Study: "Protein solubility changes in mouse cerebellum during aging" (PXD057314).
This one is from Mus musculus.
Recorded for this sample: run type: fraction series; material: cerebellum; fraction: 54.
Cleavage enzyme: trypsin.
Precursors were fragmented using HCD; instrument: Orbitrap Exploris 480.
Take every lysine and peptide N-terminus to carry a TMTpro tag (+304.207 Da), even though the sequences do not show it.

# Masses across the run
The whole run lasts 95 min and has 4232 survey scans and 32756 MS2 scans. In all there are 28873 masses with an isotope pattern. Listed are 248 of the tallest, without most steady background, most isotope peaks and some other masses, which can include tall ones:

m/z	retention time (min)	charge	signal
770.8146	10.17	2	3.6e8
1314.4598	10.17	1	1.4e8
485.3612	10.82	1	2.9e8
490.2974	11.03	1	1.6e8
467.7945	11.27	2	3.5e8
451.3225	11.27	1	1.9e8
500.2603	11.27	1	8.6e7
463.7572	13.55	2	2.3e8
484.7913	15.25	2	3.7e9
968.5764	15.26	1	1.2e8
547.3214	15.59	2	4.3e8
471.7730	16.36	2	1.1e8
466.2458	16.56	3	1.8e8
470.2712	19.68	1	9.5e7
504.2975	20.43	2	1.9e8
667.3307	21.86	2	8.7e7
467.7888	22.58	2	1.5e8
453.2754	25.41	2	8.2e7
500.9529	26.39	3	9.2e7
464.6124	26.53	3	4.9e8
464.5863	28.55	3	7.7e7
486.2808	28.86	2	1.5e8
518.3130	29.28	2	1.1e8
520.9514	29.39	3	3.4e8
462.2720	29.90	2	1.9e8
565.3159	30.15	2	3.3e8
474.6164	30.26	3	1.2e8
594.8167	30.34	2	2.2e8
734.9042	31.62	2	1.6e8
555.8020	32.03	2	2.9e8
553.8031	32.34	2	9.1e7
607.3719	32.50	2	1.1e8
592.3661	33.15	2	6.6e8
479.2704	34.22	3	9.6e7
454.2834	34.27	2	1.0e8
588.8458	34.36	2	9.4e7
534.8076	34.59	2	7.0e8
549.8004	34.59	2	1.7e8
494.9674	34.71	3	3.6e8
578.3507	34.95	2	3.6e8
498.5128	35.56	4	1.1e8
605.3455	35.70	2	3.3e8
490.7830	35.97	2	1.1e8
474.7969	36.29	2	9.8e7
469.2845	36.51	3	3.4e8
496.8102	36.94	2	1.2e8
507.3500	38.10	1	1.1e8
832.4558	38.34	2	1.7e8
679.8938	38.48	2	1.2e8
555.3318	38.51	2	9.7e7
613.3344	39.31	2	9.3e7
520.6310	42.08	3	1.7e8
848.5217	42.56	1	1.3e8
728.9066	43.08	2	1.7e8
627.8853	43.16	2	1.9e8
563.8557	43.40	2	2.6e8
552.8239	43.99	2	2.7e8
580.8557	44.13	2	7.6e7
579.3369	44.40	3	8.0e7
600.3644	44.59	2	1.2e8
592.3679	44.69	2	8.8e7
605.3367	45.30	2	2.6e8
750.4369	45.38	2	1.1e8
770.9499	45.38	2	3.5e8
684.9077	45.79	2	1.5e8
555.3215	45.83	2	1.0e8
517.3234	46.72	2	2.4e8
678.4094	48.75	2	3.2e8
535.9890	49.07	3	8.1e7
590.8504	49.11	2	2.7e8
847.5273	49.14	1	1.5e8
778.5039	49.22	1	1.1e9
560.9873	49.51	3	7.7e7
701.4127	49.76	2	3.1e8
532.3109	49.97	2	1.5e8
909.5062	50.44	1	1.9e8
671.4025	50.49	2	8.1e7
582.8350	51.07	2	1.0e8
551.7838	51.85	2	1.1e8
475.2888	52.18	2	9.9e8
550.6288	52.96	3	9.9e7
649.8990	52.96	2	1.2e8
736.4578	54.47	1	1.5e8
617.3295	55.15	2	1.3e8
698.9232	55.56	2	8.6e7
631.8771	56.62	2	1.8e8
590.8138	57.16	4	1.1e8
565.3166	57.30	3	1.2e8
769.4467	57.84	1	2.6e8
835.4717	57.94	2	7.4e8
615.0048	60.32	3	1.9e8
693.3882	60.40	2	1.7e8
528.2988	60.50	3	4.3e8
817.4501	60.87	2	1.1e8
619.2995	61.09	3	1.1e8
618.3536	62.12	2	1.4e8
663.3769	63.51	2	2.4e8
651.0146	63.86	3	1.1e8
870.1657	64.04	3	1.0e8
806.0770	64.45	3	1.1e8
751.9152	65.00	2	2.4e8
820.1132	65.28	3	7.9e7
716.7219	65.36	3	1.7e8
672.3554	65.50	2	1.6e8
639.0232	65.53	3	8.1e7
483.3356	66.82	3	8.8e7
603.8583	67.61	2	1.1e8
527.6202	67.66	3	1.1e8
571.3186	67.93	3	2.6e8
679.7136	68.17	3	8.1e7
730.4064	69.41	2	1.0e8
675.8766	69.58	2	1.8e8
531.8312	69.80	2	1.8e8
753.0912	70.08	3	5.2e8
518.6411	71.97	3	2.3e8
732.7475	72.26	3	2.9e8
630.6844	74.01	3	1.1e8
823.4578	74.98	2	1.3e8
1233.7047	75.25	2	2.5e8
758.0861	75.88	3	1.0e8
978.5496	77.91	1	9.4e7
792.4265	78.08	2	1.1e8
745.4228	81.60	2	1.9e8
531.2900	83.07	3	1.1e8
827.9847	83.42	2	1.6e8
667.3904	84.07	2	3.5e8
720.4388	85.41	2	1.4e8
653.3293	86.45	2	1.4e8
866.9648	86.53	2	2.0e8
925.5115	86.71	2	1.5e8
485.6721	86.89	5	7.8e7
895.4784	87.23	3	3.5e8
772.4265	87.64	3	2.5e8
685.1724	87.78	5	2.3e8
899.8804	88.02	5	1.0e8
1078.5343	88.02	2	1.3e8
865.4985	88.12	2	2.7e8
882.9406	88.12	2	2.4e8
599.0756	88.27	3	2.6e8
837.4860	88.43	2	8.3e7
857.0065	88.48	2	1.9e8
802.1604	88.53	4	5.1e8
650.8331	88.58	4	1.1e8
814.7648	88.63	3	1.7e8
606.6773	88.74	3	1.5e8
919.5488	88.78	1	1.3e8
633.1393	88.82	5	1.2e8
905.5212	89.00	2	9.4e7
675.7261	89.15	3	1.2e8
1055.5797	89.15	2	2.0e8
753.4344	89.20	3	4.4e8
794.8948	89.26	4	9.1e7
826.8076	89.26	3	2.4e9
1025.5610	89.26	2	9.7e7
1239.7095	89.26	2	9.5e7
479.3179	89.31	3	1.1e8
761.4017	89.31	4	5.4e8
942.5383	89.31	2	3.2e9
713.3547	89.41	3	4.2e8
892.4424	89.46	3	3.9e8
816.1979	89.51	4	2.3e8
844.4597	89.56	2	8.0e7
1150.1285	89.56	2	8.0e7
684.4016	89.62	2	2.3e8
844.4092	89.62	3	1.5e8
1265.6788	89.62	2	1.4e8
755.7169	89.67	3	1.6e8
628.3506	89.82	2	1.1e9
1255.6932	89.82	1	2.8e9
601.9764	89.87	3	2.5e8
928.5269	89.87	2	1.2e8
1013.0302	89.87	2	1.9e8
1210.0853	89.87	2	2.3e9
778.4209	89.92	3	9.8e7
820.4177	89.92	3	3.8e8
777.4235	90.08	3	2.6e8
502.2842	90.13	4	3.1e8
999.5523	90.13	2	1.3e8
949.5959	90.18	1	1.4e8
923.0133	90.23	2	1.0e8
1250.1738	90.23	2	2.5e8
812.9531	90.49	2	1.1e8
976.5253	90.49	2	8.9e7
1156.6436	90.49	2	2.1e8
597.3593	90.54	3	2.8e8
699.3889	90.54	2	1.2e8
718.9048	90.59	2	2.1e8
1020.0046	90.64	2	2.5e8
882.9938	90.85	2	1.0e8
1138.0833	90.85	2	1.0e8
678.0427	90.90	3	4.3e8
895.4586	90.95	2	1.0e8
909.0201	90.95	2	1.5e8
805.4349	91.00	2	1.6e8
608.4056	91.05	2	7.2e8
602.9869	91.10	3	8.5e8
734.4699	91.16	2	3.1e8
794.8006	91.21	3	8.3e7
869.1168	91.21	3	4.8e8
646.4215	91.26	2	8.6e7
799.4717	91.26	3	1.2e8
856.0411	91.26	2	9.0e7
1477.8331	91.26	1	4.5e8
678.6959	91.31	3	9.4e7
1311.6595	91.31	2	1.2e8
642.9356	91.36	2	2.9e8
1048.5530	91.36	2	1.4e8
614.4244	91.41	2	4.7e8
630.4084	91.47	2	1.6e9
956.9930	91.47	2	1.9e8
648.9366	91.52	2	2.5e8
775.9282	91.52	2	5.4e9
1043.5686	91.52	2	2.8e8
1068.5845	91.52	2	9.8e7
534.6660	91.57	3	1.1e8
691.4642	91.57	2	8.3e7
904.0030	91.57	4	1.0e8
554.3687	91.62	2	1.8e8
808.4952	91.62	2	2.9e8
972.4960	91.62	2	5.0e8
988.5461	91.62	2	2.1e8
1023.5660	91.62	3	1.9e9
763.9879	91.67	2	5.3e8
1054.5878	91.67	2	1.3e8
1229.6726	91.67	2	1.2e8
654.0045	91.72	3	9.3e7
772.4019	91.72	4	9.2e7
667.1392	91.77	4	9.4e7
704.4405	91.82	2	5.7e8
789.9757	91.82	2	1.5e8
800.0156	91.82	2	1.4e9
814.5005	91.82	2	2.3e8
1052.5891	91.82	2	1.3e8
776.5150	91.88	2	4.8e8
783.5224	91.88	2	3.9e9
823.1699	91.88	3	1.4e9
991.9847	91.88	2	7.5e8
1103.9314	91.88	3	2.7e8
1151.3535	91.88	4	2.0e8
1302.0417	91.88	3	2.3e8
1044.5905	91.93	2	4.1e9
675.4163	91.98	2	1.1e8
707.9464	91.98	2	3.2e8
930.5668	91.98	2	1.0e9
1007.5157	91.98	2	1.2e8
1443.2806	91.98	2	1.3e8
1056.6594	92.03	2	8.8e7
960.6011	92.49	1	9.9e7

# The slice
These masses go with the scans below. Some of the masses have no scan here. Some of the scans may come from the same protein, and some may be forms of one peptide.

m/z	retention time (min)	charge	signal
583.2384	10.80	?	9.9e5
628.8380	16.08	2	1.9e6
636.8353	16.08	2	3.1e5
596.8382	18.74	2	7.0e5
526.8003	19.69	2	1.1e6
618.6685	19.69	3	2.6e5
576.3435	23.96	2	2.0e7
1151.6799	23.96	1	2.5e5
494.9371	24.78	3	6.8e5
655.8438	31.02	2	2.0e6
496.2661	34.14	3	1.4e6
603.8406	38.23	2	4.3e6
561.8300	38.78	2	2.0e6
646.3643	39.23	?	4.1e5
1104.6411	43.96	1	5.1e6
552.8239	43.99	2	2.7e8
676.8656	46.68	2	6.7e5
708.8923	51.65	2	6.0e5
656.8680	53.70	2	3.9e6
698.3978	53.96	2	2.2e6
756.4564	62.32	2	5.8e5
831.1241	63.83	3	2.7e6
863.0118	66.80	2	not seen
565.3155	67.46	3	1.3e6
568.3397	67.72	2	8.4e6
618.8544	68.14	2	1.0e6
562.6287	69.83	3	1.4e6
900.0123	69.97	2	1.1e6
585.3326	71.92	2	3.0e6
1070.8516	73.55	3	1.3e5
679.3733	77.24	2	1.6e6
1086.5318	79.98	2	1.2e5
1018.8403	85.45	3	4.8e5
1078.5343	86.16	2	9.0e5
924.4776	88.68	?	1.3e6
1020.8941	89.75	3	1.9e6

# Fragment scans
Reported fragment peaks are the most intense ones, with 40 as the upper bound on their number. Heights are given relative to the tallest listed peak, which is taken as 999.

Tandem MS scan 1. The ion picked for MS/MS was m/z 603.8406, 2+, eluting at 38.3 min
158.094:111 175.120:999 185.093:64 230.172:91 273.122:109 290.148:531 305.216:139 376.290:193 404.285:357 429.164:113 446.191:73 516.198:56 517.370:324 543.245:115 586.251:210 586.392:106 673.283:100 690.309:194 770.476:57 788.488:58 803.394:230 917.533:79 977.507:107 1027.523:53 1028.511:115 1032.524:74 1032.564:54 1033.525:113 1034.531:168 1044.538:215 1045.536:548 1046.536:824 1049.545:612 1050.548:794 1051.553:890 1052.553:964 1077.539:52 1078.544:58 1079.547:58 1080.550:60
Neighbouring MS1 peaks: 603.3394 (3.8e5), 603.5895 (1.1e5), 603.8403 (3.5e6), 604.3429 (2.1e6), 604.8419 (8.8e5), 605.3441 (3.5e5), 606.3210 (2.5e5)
Peak identities: y1 at 175.120; y2 at 290.148; b1 at 404.285; b2 at 517.370; y7 at 803.394; y5-NH3 at 586.251; y6 at 690.309; a1 at 376.290; cleaved tag at 305.216; internal PSED at 429.164; y1-NH3 at 158.094; y2-NH3 at 273.122; b3-H2O at 586.392; y6-NH3 at 673.283; b6 at 917.533; b5 at 788.488; b5-H2O at 770.476; b7 at 1032.564
Rank 1: VISPSEDR - 99%

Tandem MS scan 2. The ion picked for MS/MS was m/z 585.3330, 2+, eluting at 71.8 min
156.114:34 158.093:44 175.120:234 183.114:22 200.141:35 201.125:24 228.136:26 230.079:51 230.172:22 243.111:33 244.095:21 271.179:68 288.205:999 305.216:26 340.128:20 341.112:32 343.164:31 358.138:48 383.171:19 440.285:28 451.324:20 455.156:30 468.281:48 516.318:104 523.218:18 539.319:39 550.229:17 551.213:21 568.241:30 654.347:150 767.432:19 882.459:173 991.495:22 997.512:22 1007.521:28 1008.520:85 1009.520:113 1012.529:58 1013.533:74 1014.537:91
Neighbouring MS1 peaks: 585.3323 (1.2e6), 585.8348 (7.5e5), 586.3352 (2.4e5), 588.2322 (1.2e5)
Peak identities: y2 at 288.205; y1 at 175.120; b5 at 882.459; b3 at 654.347; y4 at 516.318; y2-NH3 at 271.179; b1 at 468.281; y1-NH3 at 158.093; b2 at 539.319; a1 at 440.285; cleaved tag at 305.216; b4 at 767.432
Rank 1: YADIDIR - 99%

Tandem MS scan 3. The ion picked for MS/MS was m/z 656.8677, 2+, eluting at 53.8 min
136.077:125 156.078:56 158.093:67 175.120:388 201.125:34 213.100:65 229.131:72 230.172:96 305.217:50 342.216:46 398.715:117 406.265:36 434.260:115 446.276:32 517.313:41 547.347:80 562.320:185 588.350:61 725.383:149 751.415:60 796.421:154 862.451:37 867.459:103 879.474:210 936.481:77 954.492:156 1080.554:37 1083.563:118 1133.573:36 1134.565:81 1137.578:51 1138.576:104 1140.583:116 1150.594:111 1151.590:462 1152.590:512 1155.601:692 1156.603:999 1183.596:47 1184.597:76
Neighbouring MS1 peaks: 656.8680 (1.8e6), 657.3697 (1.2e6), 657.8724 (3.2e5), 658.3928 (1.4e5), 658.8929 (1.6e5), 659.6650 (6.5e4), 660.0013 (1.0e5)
Peak identities: y1 at 175.120; y8 at 879.474; b2 at 562.320; b6 at 954.492; b4 at 796.421; b3 at 725.383; Imm-Y at 136.077; b1 at 434.260; b5 at 867.459; b6-H2O at 936.481; y2-NH3 at 229.131; y1-NH3 at 158.093; y6 at 588.350; y7 at 751.415; cleaved tag at 305.217; y3-NH3 at 342.216; y5 at 517.313; y8-NH3 at 862.451; a1 at 406.265; y4 at 446.276
Rank 1: EQYAASLAR - 99%

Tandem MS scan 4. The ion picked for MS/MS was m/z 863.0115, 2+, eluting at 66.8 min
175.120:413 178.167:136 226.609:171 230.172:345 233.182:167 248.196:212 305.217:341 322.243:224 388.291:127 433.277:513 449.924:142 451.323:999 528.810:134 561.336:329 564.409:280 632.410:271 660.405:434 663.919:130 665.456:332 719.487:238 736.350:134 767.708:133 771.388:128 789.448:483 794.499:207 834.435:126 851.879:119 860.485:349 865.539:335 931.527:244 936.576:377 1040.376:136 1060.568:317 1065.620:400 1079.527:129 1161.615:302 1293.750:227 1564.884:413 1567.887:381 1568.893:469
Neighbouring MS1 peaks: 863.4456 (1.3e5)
Peak identities: y1 at 451.323; b1 at 433.277; b4 at 789.448; b3 at 660.405; y7 at 1065.620; y6 at 936.576; b5 at 860.485; cleaved tag at 305.217; y5 at 865.539; y3 at 665.456; b2 at 561.336; b7 at 1060.568; b8 at 1161.615; y2 at 564.409; a3 at 632.410; b6 at 931.527; y4 at 794.499
Rank 1: QQVEAAETIK - 99%

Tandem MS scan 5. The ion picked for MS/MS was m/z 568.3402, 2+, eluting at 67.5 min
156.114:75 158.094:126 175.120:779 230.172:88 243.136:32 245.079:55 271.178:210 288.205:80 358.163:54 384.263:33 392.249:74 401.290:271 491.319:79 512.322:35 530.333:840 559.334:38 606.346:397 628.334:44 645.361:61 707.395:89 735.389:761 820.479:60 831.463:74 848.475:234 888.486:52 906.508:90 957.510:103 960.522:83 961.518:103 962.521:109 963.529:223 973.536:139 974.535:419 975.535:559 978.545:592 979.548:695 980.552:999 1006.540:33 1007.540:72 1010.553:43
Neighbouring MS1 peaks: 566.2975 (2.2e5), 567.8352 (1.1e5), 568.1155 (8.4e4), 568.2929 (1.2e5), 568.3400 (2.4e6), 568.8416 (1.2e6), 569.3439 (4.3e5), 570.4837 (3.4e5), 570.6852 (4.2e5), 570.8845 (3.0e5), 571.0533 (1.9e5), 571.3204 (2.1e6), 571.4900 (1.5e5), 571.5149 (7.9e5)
Peak identities: y4 at 530.333; y1 at 175.120; b4 at 735.389; b3 at 606.346; y3 at 401.290; b5 at 848.475; y2-NH3 at 271.178; y1-NH3 at 158.094; a4 at 707.395; y2 at 288.205; b2 at 491.319; b1 at 392.249; y5 at 645.361; a5 at 820.479; internal DE at 245.079; internal DEI at 358.163; y5-NH3 at 628.334; p-H2O++ at 559.334; y4-H2O at 512.322; y3-NH3 at 384.263; internal EI at 243.136
Rank 1: SVDEIIR - 99%

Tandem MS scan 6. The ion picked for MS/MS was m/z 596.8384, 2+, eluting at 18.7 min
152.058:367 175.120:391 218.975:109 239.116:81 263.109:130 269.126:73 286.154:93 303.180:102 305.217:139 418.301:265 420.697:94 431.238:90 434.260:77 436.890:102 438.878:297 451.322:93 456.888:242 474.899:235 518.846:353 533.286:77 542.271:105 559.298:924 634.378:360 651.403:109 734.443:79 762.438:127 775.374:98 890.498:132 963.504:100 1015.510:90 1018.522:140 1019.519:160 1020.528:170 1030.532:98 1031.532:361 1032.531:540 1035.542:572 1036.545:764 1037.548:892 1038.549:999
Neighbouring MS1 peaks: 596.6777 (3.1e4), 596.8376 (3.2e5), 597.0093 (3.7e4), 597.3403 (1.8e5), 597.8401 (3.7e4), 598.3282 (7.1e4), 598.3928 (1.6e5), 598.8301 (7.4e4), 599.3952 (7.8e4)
Peak identities: y4 at 559.298; y1 at 175.120; b3 at 634.378; b1 at 418.301; cleaved tag at 305.217; b5 at 890.498; b4 at 762.438; y4-NH3 at 542.271; y2 at 303.180; y6 at 775.374; y2-NH3 at 286.154; y3 at 431.238; a4 at 734.443
Rank 1: LTDQQQR - 99%

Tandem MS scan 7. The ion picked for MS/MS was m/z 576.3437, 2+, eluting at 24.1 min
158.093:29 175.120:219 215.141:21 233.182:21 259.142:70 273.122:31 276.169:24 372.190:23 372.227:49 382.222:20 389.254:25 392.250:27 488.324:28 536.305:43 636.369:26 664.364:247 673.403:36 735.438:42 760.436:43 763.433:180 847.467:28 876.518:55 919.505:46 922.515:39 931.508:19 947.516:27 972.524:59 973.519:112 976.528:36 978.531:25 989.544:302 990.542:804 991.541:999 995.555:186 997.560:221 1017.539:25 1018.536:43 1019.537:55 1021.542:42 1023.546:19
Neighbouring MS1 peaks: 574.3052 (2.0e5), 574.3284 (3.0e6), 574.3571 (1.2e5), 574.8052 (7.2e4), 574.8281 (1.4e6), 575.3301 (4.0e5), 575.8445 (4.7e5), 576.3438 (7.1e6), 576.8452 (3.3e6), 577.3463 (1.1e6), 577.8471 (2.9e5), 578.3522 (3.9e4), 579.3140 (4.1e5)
Peak identities: b4 at 664.364; y1 at 175.120; b5 at 763.433; y2-NH3 at 259.142; b6 at 876.518; y3-NH3 at 372.227; b3 at 536.305; y7 at 760.436; a5 at 735.438; y6 at 673.403; internal SGQ at 273.122; y1-NH3 at 158.093; y4 at 488.324; b1 at 392.250; a4 at 636.369; y3 at 389.254; y2 at 276.169; internal SGQV at 372.190
Rank 1: SSGQVLTR - 99%

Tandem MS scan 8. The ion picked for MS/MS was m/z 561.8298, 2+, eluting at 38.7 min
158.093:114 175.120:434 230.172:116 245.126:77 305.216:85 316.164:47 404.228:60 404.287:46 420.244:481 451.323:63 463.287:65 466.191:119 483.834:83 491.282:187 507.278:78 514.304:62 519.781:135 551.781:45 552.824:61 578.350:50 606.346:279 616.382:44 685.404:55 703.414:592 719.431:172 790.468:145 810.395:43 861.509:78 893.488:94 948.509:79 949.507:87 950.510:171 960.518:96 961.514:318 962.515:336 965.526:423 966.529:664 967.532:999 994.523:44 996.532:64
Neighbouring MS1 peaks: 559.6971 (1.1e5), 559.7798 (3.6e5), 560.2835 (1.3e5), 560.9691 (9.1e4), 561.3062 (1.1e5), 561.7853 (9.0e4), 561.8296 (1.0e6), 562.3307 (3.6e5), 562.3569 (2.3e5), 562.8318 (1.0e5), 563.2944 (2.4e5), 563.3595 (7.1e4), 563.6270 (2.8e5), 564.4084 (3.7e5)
Peak identities: y7 at 703.414; b1 at 420.244; y1 at 175.120; b3 at 606.346; b4 at 719.431; b5 at 790.468; y1-NH3 at 158.093; cleaved tag at 305.216; b6 at 861.509; b2 at 507.278; y2-NH3 at 245.126; p-H2O++ at 552.824; y4 at 404.228; y7-H2O at 685.404; a3 at 578.350; y3-NH3 at 316.164; y6 at 616.382
Rank 1: DSVLAASR - 99%

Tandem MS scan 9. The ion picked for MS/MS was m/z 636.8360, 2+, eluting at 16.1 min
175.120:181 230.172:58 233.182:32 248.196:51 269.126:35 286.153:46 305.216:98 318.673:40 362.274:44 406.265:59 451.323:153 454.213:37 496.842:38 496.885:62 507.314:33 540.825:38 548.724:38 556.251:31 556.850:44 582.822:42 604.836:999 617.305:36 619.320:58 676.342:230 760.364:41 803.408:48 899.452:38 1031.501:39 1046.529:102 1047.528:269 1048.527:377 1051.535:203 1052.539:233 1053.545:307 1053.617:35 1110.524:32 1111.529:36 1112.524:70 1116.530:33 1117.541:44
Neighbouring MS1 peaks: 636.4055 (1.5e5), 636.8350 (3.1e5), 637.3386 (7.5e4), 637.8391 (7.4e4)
Peak identities: p-CH4SO++ at 604.836; y1 at 175.120; cleaved tag at 305.216; b1 at 406.265; y6 at 619.320; y8-CH4SO at 803.408; y2-NH3 at 286.153; b6 at 899.452; b2 at 507.314
Rank 1: TTM[Oxidation]ASSAQR - 90%

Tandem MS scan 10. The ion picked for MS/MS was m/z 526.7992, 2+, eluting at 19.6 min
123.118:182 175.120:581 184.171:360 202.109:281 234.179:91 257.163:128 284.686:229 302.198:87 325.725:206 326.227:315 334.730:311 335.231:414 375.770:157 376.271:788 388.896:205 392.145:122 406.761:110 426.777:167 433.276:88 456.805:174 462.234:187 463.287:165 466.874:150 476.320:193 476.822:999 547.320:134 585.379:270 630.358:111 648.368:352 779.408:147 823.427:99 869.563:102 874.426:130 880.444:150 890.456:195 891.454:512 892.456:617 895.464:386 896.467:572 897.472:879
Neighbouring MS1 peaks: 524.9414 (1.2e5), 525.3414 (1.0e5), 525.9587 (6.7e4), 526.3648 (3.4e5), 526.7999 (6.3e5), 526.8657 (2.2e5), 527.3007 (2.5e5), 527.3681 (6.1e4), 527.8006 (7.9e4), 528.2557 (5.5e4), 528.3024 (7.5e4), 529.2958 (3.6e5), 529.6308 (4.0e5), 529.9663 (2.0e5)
Peak identities: y1 at 175.120; b4 at 648.368; b5 at 779.408; b3 at 547.320; y2-NH3 at 257.163; b4-H2O at 630.358
Rank 1: GNATMVR - 90%

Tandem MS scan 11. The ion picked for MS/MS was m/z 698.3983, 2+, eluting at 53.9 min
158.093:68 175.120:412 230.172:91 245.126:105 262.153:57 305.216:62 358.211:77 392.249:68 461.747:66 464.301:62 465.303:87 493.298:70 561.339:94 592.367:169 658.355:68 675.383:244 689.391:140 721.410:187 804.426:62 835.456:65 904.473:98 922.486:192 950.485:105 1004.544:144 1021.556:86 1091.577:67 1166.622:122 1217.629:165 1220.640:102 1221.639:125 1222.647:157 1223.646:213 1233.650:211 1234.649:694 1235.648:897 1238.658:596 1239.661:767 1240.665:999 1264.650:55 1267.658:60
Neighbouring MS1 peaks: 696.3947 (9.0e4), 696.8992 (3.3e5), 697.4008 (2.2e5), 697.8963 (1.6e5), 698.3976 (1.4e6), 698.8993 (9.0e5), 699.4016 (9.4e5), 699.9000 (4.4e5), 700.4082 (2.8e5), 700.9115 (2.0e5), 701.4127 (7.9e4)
Peak identities: y1 at 175.120; y6 at 675.383; b6 at 922.486; b4 at 721.410; b3 at 592.367; y9 at 1004.544; p-H2O++ at 689.391; y2-NH3 at 245.126; b6-H2O at 904.473; y5 at 561.339; a2 at 465.303; b7 at 1021.556; y3-NH3 at 358.211; b2 at 493.298; y1-NH3 at 158.093; y6-NH3 at 658.355; b1 at 392.249; b5 at 835.456; cleaved tag at 305.216; y7 at 804.426; y2 at 262.153
Rank 1: STVENSVLSR - 99%

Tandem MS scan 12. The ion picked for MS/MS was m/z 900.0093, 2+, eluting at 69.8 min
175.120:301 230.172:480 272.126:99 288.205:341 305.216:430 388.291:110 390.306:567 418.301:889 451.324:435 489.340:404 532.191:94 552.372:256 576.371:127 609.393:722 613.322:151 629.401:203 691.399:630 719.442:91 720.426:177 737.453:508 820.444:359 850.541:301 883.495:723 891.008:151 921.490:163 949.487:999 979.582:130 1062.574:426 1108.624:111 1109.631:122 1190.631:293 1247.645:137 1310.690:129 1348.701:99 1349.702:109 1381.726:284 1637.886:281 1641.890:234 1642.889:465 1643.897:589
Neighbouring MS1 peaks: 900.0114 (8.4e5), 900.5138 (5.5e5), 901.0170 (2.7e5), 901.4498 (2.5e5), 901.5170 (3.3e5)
Peak identities: b6 at 949.487; b1 at 418.301; y3 at 609.393; b4 at 691.399; a1 at 390.306; y4 at 737.453; y1 at 451.324; cleaved tag at 305.216; b7 at 1062.574; b2 at 489.340; b5 at 820.444; y5 at 850.541; b8 at 1190.631; y10 at 1381.726; y2 at 552.372; y4-NH3 at 720.426; a6 at 921.490; p-H2O++ at 891.008; b9 at 1247.645; y6 at 979.582; y9 at 1310.690; b3 at 576.371; y7 M+1 at 1109.631; y7 at 1108.624; b10 M+1 at 1349.702; b10 at 1348.701; y4-H2O at 719.442
Rank 1: IASDEEIQGTK - 99%

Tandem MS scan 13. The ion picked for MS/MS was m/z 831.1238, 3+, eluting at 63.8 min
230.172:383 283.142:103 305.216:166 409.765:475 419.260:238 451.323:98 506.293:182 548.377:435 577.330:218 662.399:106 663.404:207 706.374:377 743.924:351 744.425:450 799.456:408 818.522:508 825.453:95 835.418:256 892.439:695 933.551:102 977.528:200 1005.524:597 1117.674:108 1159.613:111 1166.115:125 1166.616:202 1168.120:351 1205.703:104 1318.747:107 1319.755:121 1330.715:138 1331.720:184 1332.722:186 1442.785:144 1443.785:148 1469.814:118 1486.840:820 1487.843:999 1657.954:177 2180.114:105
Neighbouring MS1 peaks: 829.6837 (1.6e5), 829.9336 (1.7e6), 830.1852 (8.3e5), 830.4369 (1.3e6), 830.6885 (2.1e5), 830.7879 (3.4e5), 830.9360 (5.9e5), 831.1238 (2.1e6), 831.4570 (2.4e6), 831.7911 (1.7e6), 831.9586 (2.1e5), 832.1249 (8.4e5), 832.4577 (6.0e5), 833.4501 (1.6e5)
Peak identities: y11 M+1 at 1487.843; y11 at 1486.840; b6 at 892.439; b7 at 1005.524; y4 at 818.522; y4++ at 409.765; y11++ M+1 at 744.425; y2 at 548.377; b4 at 706.374; y11++ at 743.924; b5 at 835.418; b1 at 419.260; b3 at 577.330; a7 at 977.528; b2 at 506.293; cleaved tag at 305.216; y9 M+1 at 1319.755; y11-NH3 at 1469.814; y7 at 1117.674; y9 at 1318.747; internal PAN at 283.142; y5 at 933.551; y1 at 451.323; p-NH3+++ at 825.453
Rank 1: NSAEEGLPANSALDNRPK - 99%

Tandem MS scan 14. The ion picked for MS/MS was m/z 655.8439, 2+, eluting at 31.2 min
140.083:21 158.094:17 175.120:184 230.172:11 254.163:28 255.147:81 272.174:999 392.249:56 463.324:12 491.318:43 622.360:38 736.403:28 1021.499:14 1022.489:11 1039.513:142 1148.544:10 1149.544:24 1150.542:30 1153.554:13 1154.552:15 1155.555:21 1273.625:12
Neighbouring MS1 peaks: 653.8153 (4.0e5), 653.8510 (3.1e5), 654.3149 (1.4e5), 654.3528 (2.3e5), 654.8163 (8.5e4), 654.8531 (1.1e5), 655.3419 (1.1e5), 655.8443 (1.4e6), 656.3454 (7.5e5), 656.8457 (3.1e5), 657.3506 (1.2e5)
Peak identities: y2 at 272.174; y1 at 175.120; b7 at 1039.513; y2-NH3 at 255.147; b1 at 392.249; b2 at 491.318; b3 at 622.360; y2-H2O at 254.163; b4 at 736.403; y1-NH3 at 158.094; b7-H2O at 1021.499; a2 at 463.324; b7-NH3 at 1022.489
Rank 1: SVMNTSDPR - 99%

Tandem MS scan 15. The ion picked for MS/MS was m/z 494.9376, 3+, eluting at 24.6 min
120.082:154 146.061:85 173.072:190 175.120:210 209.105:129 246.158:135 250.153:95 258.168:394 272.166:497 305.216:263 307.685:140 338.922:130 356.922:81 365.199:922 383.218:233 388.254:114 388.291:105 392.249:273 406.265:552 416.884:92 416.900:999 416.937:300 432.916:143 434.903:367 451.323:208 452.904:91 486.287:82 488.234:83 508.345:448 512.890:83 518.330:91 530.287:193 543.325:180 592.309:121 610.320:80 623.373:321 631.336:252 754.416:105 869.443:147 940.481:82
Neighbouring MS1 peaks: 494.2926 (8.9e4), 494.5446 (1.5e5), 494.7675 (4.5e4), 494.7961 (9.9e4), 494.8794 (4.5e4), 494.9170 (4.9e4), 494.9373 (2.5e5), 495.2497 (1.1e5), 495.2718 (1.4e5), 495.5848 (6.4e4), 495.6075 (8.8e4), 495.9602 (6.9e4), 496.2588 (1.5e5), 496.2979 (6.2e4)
Peak identities: b4++ at 365.199; b1 at 406.265; b2++ at 272.166; y2 at 508.345; y3 at 623.373; cleaved tag at 305.216; y1 at 451.323; b2 at 543.325; y5 at 869.443; b3++ at 307.685; internal HA at 209.105; y4 at 754.416; b6++ at 488.234; y6 at 940.481
Rank 1: THADMDGK - 99%

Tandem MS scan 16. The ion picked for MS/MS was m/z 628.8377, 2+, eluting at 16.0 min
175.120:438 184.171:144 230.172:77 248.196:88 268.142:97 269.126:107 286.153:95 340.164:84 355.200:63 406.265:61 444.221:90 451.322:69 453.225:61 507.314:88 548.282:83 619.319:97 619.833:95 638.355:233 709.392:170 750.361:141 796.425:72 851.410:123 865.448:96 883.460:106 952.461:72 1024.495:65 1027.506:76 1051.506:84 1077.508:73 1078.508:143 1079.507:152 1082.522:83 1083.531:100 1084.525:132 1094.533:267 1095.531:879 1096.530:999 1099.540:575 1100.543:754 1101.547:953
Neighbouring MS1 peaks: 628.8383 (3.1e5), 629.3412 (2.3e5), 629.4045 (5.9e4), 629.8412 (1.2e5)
Against scan 9, this peptide measures about 16.00 Da lighter. The peaks in common include that scan's b1, b2, y1 and y6. Moved by the same mass: that scan's b6 to 883.460.
Peak identities: y1 at 175.120; b3 at 638.355; b4 at 709.392; y7 at 750.361; y8 at 851.410; b6 at 883.460; y6 at 619.319; b6-H2O at 865.448; p-H2O++ at 619.833; y2-NH3 at 286.153; y4-NH3 at 444.221; b2 at 507.314; y5 at 548.282; b5 at 796.425; b1 at 406.265
Rank 1: TTMASSAQR - 99%

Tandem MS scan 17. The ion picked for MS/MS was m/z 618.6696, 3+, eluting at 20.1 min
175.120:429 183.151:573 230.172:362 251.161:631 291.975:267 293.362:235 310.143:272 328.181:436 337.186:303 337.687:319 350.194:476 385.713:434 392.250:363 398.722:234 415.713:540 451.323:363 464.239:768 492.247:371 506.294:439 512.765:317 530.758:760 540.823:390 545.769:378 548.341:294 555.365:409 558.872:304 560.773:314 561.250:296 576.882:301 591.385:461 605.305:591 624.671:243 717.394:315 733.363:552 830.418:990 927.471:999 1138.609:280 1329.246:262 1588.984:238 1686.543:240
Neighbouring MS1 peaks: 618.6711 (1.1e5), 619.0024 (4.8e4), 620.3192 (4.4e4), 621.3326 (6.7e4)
Peak identities: y9 at 927.471; y8 at 830.418; y9++ at 464.239; y6 at 605.305; y7 at 733.363; y8++ at 415.713; b4-H2O++ at 350.194; y1 at 175.120; b1 at 392.250; b4 at 717.394; b5-H2O++ at 398.722
Rank 1: SHSTPLPPQGSGQTR - 99%

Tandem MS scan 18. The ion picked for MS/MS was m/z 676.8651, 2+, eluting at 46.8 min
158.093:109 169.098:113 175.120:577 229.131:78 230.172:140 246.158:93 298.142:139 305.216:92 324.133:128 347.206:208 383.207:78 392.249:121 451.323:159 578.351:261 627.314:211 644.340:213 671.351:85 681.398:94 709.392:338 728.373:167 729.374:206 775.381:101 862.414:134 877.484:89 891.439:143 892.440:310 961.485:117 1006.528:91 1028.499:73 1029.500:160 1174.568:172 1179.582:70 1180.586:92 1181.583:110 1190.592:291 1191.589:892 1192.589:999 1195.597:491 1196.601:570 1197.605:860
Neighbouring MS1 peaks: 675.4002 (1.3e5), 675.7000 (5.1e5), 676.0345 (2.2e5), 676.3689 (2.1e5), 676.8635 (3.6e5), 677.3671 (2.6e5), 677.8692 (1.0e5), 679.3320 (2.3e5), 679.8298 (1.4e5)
Peak identities: y1 at 175.120; b4 at 709.392; b3 at 578.351; y6 at 644.340; y6-NH3 at 627.314; y3 at 347.206; internal PAE at 298.142; y8 at 862.414; b1 at 392.249; y9 at 961.485; y1-NH3 at 158.093; y7 at 775.381; a4 at 681.398; y2 at 246.158; cleaved tag at 305.216; b7 at 1006.528; b6 at 877.484; y2-NH3 at 229.131
Rank 1: SVSMPAETAR - 99%

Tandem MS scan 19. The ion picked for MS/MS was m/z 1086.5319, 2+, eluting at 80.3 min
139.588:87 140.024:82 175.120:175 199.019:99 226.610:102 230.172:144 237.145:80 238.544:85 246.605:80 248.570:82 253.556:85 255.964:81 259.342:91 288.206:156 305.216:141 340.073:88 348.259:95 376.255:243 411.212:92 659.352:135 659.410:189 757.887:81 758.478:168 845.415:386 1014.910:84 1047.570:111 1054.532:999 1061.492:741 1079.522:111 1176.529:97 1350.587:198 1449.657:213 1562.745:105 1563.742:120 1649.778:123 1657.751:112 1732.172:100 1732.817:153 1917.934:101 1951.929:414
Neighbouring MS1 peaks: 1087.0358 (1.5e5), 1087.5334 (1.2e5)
Peak identities: p-CH4SO++ at 1054.532; y9 at 1061.492; y7 at 845.415; b1 at 376.255; y13 at 1449.657; y12 at 1350.587; b4-CH4SO at 659.410; y1 at 175.120; b5-CH4SO at 758.478; y2 at 288.206; y16-CH4SO at 1732.817; cleaved tag at 305.216; y5 at 659.352; y15 at 1649.778; y14 M+1 at 1563.742; b8-CH4SO at 1047.570; y14 at 1562.745; y10 at 1176.529; a1 at 348.259
Rank 1: AM[Oxidation]SLVSSDSEGEQNELR - 99%

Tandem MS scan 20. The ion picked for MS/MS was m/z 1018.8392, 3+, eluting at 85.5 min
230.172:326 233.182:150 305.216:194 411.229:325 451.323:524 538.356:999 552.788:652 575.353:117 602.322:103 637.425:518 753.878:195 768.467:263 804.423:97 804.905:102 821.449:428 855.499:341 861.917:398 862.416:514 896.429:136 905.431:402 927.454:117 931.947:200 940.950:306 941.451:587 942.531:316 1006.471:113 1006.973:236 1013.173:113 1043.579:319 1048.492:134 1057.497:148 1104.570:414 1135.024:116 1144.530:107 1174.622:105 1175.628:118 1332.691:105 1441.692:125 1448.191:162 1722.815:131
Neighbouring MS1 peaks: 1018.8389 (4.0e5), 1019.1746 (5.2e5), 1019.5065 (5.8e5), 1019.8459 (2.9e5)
Peak identities: y2 at 538.356; b8++ at 552.788; b16++ M+1 at 941.451; y1 at 451.323; y3 at 637.425; b14++ M+1 at 862.416; b5 at 821.449; b8 at 1104.570; b15++ at 905.431; b14++ at 861.917; y5 at 855.499; b5++ at 411.229; y7 at 1043.579; y6 at 942.531; b16++ at 940.950; y4 at 768.467; b17++ M+1 at 1006.973; b16-H2O++ at 931.947; b12++ at 753.878; cleaved tag at 305.216; b15-H2O++ at 896.429; b14 at 1722.815; y8 M+1 at 1175.628; b20-H2O++ at 1135.024; p-NH3+++ at 1013.173; b17++ at 1006.471; y10 at 1332.691; y8 at 1174.622; b9++ at 602.322; b5-NH3 at 804.423
Rank 1: TSGRDPADVSSETDSAMTSSMVSK - 99%

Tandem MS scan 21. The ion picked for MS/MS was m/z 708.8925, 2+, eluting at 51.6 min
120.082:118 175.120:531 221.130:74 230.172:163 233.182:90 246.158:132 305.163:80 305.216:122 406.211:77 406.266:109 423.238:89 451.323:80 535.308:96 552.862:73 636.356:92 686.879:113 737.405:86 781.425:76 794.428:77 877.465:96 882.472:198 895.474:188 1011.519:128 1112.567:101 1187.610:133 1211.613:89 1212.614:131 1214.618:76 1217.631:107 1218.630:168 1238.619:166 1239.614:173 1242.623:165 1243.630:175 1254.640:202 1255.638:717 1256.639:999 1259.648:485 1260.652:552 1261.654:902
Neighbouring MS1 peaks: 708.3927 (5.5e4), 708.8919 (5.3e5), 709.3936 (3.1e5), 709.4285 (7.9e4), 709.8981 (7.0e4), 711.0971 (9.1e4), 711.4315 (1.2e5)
Peak identities: y1 at 175.120; y8 at 882.472; b6 at 895.474; y9 at 1011.519; cleaved tag at 305.216; Imm-F at 120.082; b1 at 406.266; b2 at 535.308; b6-H2O at 877.465; b3 at 636.356; y3 at 423.238; b4 at 737.405; y2-NH3 at 305.163; b5 at 794.428; y3-NH3 at 406.211; y7 at 781.425
Rank 1: TETTGTVTFR - 99%

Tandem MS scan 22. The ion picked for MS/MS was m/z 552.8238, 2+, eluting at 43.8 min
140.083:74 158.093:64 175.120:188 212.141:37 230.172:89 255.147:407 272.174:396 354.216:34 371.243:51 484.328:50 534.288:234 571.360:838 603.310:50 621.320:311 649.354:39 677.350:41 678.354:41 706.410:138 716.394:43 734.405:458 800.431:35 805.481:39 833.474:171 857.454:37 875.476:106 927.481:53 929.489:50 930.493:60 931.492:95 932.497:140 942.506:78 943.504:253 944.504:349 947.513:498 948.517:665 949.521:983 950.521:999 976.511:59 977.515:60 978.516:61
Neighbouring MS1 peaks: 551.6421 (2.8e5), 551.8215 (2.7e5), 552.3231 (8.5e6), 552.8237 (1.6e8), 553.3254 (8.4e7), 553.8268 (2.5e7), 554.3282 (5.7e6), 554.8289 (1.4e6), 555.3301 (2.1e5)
Peak identities: y5 at 571.360; b5 at 734.405; y2-NH3 at 255.147; y2 at 272.174; b4 at 621.320; b3 at 534.288; y1 at 175.120; b6 at 833.474; a5 at 706.410; y1-NH3 at 158.093; y3 at 371.243; b4-H2O at 603.310; y4 at 484.328; b5-H2O at 716.394; a6 at 805.481; y3-NH3 at 354.216
Rank 1: GGDSLVPR - 99%

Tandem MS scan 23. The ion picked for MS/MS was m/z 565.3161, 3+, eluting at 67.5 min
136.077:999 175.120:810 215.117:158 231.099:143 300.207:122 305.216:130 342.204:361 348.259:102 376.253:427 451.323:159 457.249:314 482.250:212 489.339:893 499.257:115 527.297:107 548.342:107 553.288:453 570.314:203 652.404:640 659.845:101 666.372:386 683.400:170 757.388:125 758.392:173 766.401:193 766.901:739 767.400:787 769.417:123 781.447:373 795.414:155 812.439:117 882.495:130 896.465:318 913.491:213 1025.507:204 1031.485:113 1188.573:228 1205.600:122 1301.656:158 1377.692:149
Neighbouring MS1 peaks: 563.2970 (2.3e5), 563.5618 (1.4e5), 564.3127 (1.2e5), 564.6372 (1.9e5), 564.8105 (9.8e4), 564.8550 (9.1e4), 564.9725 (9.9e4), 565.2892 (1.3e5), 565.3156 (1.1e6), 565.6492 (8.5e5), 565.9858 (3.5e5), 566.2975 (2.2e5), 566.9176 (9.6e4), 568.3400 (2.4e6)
Peak identities: Imm-Y at 136.077; b2 at 489.339; b3 at 652.404; b1 at 376.253; b4 at 781.447; y5-NH3 at 896.465; y5++ at 457.249; y7-NH3 at 1188.573; y5 at 913.491; y6-NH3 at 1025.507; y1 at 451.323; y8-NH3 at 1301.656; cleaved tag at 305.216; y7 at 1205.600; a1 at 348.259; y8++ at 659.845
Rank 1: AIYESPDYK - 85%

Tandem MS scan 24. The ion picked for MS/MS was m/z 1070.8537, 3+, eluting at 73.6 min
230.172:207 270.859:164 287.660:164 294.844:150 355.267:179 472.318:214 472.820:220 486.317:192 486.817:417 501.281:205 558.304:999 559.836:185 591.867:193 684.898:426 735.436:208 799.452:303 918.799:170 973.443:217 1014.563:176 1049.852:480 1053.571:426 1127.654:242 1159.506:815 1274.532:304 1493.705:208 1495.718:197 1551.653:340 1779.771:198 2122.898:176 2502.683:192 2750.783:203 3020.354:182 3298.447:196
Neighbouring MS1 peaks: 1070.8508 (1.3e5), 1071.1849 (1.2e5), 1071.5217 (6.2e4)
Peak identities: y6 at 558.304; y12 at 1159.506; y13 at 1274.532; y10 at 973.443; y5 at 501.281; b3++ at 486.317; b4++ at 559.836
Rank 1: KAYM[Oxidation]QGEVEFEDGENGEDGAASPR - 90%

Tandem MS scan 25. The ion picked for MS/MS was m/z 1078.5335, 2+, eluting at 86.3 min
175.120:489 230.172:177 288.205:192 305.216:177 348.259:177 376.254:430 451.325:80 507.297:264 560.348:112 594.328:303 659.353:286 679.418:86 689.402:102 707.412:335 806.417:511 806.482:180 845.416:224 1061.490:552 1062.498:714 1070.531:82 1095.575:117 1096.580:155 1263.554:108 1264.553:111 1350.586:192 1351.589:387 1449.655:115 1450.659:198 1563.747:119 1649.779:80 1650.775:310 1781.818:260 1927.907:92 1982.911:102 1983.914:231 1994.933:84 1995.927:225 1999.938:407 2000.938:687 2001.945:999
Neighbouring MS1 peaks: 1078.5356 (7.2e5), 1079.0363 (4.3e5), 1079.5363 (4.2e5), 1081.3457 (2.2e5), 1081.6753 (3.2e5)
Relative to scan 19, this peptide measures about 16.00 Da lighter. Recurring here: scan 19's y1, y2, y5, y7, y9, y12, y13 and y15.
Peak identities: y9 M+1 at 1062.498; y9 at 1061.490; y1 at 175.120; b1 at 376.254; b4 at 707.412; b3 at 594.328; y5 at 659.353; b2 at 507.297; y7 at 845.416; y13 M+1 at 1450.659; y2 at 288.205; y12 at 1350.586; b5 at 806.482; a1 at 348.259; cleaved tag at 305.216; b8 M+1 at 1096.580; b8 at 1095.575; y13 at 1449.655; y11 M+1 at 1264.553; y11 at 1263.554; b4-H2O at 689.402; a4 at 679.418; y15 at 1649.779
Rank 1: AMSLVSSDSEGEQNELR - 99%

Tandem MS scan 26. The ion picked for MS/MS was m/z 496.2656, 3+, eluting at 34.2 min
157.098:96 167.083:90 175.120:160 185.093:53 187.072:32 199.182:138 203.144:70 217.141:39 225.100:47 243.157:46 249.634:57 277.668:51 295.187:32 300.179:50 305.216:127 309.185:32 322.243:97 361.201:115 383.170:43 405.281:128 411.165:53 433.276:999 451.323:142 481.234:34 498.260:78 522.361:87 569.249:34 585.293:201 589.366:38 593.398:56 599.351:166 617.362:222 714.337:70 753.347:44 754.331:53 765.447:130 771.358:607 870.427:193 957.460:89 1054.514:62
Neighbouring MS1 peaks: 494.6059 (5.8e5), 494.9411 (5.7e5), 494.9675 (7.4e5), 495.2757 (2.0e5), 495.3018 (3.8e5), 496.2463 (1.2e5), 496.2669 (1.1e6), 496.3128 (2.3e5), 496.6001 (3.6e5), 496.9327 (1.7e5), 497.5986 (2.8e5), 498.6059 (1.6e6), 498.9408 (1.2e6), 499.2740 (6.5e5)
Peak identities: b1 at 433.276; y6 at 771.358; b3 at 617.362; y4 at 585.293; y7 at 870.427; b3-H2O at 599.351; y1 at 175.120; a1 at 405.281; cleaved tag at 305.216; y2 at 361.201; internal VG at 157.098; internal PS-H2O at 167.083; y8 at 957.460; y3 at 498.260; y5 at 714.337; y9 at 1054.514; y3++ at 249.634; y6-NH3 at 754.331; internal PS at 185.093; internal GESH at 411.165; internal SH at 225.100; y6-H2O at 753.347; a3 at 589.366; y3-NH3 at 481.234; internal GE at 187.072
Rank 1: QPSVGESHWR - 99%

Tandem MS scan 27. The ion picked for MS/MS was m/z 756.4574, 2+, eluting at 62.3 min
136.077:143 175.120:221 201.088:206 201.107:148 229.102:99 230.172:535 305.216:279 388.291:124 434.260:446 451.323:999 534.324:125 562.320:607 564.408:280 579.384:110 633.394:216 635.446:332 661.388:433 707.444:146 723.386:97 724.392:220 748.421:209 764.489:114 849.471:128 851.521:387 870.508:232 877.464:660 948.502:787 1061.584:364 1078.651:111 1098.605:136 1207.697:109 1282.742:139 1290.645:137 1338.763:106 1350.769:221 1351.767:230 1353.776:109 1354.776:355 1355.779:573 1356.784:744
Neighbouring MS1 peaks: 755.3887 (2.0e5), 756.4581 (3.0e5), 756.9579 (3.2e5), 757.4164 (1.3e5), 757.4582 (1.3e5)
Peak identities: y1 at 451.323; b6 at 948.502; b5 at 877.464; b2 at 562.320; b1 at 434.260; b3 at 661.388; y5 at 851.521; b7 at 1061.584; y3 at 635.446; y2 at 564.408; cleaved tag at 305.216; a3 at 633.394; b4 at 748.421; internal EA at 201.088; a5 at 849.471; a2 at 534.324; y4 at 764.489; y7 at 1078.651
Rank 1: EQVSEAIK - 99%

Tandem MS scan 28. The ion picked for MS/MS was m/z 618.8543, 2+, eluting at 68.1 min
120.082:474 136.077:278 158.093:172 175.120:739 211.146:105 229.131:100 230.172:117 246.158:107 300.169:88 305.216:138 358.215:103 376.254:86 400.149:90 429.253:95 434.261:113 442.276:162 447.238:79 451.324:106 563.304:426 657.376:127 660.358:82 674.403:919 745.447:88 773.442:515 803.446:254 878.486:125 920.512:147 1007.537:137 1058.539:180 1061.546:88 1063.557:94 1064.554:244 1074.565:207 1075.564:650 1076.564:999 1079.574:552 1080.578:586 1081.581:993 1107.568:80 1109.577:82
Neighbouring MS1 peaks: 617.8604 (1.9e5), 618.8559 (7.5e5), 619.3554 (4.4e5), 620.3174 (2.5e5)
Peak identities: y6 at 674.403; y1 at 175.120; b4 at 773.442; Imm-F at 120.082; b2 at 563.304; y7 at 803.446; y1-NH3 at 158.093; b5 at 920.512; cleaved tag at 305.216; y6-NH3 at 657.376; b1 at 434.261; y2 at 246.158; internal PL at 211.146; internal PLF at 358.215; y2-NH3 at 229.131; internal PLFA at 429.253; y3-NH3 at 300.169; a4 at 745.447; b3 at 660.358; y4-NH3 at 447.238
Rank 1: EEPLFAAR - 99%

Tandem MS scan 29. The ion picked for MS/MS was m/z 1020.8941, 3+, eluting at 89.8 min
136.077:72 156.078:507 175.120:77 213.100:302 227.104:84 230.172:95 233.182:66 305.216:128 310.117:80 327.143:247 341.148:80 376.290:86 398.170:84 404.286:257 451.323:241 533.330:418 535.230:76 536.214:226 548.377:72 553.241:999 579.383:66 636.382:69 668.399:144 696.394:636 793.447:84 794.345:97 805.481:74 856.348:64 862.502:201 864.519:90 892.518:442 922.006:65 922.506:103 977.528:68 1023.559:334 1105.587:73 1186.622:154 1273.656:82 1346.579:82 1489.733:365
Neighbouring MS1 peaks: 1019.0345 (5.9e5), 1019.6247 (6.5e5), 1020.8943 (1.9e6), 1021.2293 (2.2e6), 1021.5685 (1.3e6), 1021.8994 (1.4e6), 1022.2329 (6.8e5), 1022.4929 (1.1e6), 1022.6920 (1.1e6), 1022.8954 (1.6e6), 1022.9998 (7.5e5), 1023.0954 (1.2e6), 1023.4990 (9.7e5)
Peak identities: y1 at 451.323; y5 at 862.502; cleaved tag at 305.216; b16++ M+1 at 922.506; y4 at 805.481; y8 at 1105.587; y6 at 977.528; y2 at 579.383; b16++ at 922.006
Rank 1: GIREPVSVGALSEGEGLGADGPEQK - 90%

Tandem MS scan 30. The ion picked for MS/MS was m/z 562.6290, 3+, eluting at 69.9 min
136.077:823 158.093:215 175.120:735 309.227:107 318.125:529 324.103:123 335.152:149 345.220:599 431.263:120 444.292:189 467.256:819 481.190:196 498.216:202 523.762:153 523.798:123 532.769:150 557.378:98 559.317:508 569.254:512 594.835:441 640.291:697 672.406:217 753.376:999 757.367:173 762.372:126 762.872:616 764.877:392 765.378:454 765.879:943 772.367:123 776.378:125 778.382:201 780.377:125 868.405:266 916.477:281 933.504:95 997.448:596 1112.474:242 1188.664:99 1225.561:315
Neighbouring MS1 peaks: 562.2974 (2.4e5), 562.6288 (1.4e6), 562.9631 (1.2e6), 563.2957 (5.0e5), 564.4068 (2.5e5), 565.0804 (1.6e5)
Peak identities: y7 at 753.376; b5++ at 467.256; y1 at 175.120; b5-NH3 at 916.477; y8 at 868.405; y1-NH3 at 158.093; b5 at 933.504
Rank 1: EDLRDTFAAMGR - 90%

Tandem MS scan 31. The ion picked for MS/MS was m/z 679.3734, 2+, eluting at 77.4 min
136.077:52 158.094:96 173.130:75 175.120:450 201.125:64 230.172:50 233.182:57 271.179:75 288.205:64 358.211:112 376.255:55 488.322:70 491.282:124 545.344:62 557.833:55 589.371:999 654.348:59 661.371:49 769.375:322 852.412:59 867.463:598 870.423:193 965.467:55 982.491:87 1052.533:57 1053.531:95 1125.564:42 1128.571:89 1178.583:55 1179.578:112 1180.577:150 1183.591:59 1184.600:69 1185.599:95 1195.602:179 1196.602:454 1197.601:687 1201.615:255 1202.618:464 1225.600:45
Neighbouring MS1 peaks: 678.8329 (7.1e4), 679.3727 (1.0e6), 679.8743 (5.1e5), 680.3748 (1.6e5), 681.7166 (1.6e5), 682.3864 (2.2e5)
Peak identities: y5 at 589.371; y7 at 867.463; y1 at 175.120; b4 at 769.375; b5 at 870.423; b2 at 491.282; y3-NH3 at 358.211; y1-NH3 at 158.094; y8 at 982.491; y2-NH3 at 271.179; internal LS-CO at 173.130; y4 at 488.322; y2 at 288.205; internal LS at 201.125; b5-H2O at 852.412; b3 at 654.348; b7-H2O at 1052.533; y8-NH3 at 965.467; b1 at 376.255; Imm-Y at 136.077
Rank 1: ADYDTLSLR - 99%

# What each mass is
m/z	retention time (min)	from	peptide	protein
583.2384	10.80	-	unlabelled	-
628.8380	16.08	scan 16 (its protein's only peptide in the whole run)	TTMASSAQR	Cetn2 (rests on one peptide)
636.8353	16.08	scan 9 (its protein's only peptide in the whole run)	TTM[Oxidation]ASSAQR	Cetn2 (rests on one peptide)
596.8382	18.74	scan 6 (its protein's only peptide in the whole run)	LTDQQQR	Camsap3 (rests on one peptide)
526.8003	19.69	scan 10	GNATMVR	Kidins220
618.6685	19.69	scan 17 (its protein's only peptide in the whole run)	SHSTPLPPQGSGQTR	Nyap1 (rests on one peptide)
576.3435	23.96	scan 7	SSGQVLTR	Sugp2
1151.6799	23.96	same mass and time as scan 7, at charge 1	SSGQVLTR	Sugp2
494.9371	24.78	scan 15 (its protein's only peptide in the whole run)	THADMDGK	Psd2 (rests on one peptide)
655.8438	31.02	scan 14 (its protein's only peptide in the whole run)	SVMNTSDPR	Atp9a (rests on one peptide)
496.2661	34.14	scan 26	QPSVGESHWR	Nbas
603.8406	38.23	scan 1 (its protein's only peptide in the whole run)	VISPSEDR	Prkca (rests on one peptide)
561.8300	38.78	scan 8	DSVLAASR	Itpr1
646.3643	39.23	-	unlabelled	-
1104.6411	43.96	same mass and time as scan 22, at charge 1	GGDSLVPR	Itpr1
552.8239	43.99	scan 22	GGDSLVPR	Itpr1
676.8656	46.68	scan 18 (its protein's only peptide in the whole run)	SVSMPAETAR	Rhbdf1 (rests on one peptide)
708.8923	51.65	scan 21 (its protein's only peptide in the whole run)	TETTGTVTFR	Mks1 (rests on one peptide)
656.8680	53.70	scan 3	EQYAASLAR	Macf1
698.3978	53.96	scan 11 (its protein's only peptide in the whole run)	STVENSVLSR	Tdrd3 (rests on one peptide)
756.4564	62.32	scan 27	EQVSEAIK	Macf1
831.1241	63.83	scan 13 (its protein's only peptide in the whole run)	NSAEEGLPANSALDNRPK	Pikfyve (rests on one peptide)
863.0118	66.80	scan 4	QQVEAAETIK	Macf1
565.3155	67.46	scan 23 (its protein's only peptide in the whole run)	AIYESPDYK	Magi2 (rests on one peptide)
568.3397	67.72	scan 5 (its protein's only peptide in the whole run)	SVDEIIR	Prdx1 (rests on one peptide)
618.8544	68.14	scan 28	EEPLFAAR	Itpr1
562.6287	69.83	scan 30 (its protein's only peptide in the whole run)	EDLRDTFAAMGR	Myl11 (rests on one peptide)
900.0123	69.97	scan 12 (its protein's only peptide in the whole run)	IASDEEIQGTK	Palld (rests on one peptide)
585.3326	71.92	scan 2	YADIDIR	Kidins220
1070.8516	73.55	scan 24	KAYM[Oxidation]QGEVEFEDGENGEDGAASPR	Itpr1
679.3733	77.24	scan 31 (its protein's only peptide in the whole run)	ADYDTLSLR	Pkp3 (rests on one peptide)
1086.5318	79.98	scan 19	AM[Oxidation]SLVSSDSEGEQNELR	Itpr1
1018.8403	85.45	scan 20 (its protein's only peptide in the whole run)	TSGRDPADVSSETDSAMTSSMVSK	Atg14 (rests on one peptide)
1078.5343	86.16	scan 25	AMSLVSSDSEGEQNELR	Itpr1
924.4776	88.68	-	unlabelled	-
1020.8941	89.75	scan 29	GIREPVSVGALSEGEGLGADGPEQK	Sugp2

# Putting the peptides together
- Scans 2 and 10: 2 peptides of Kinase D-interacting substrate of 220 kDa (Kidins220, E9Q9B7). These scans cover residues 292-298 and 313-319 of its 1793 residues.
- Scans 3, 4 and 27: 3 peptides of Microtubule-actin cross-linking factor 1, isoforms 1/2/3/4 (Macf1, Q9QXZ0). These scans cover residues 1479-1486, 3823-3831 and 5998-6007 of its 7354 residues.
- Scans 7 and 29: 2 peptides of SURP and G-patch domain-containing protein 2 (Sugp2, Q8CH09). These scans cover residues 196-203 and 1021-1045 of its 1067 residues.
- Scans 8, 19, 22, 24, 25 and 28: 5 peptides of Inositol 1,4,5-trisphosphate-gated calcium channel ITPR1 (Itpr1, P11881). These scans cover residues 377-384, 1587-1594, 2126-2149, 2558-2565 and 2679-2695 of its 2749 residues.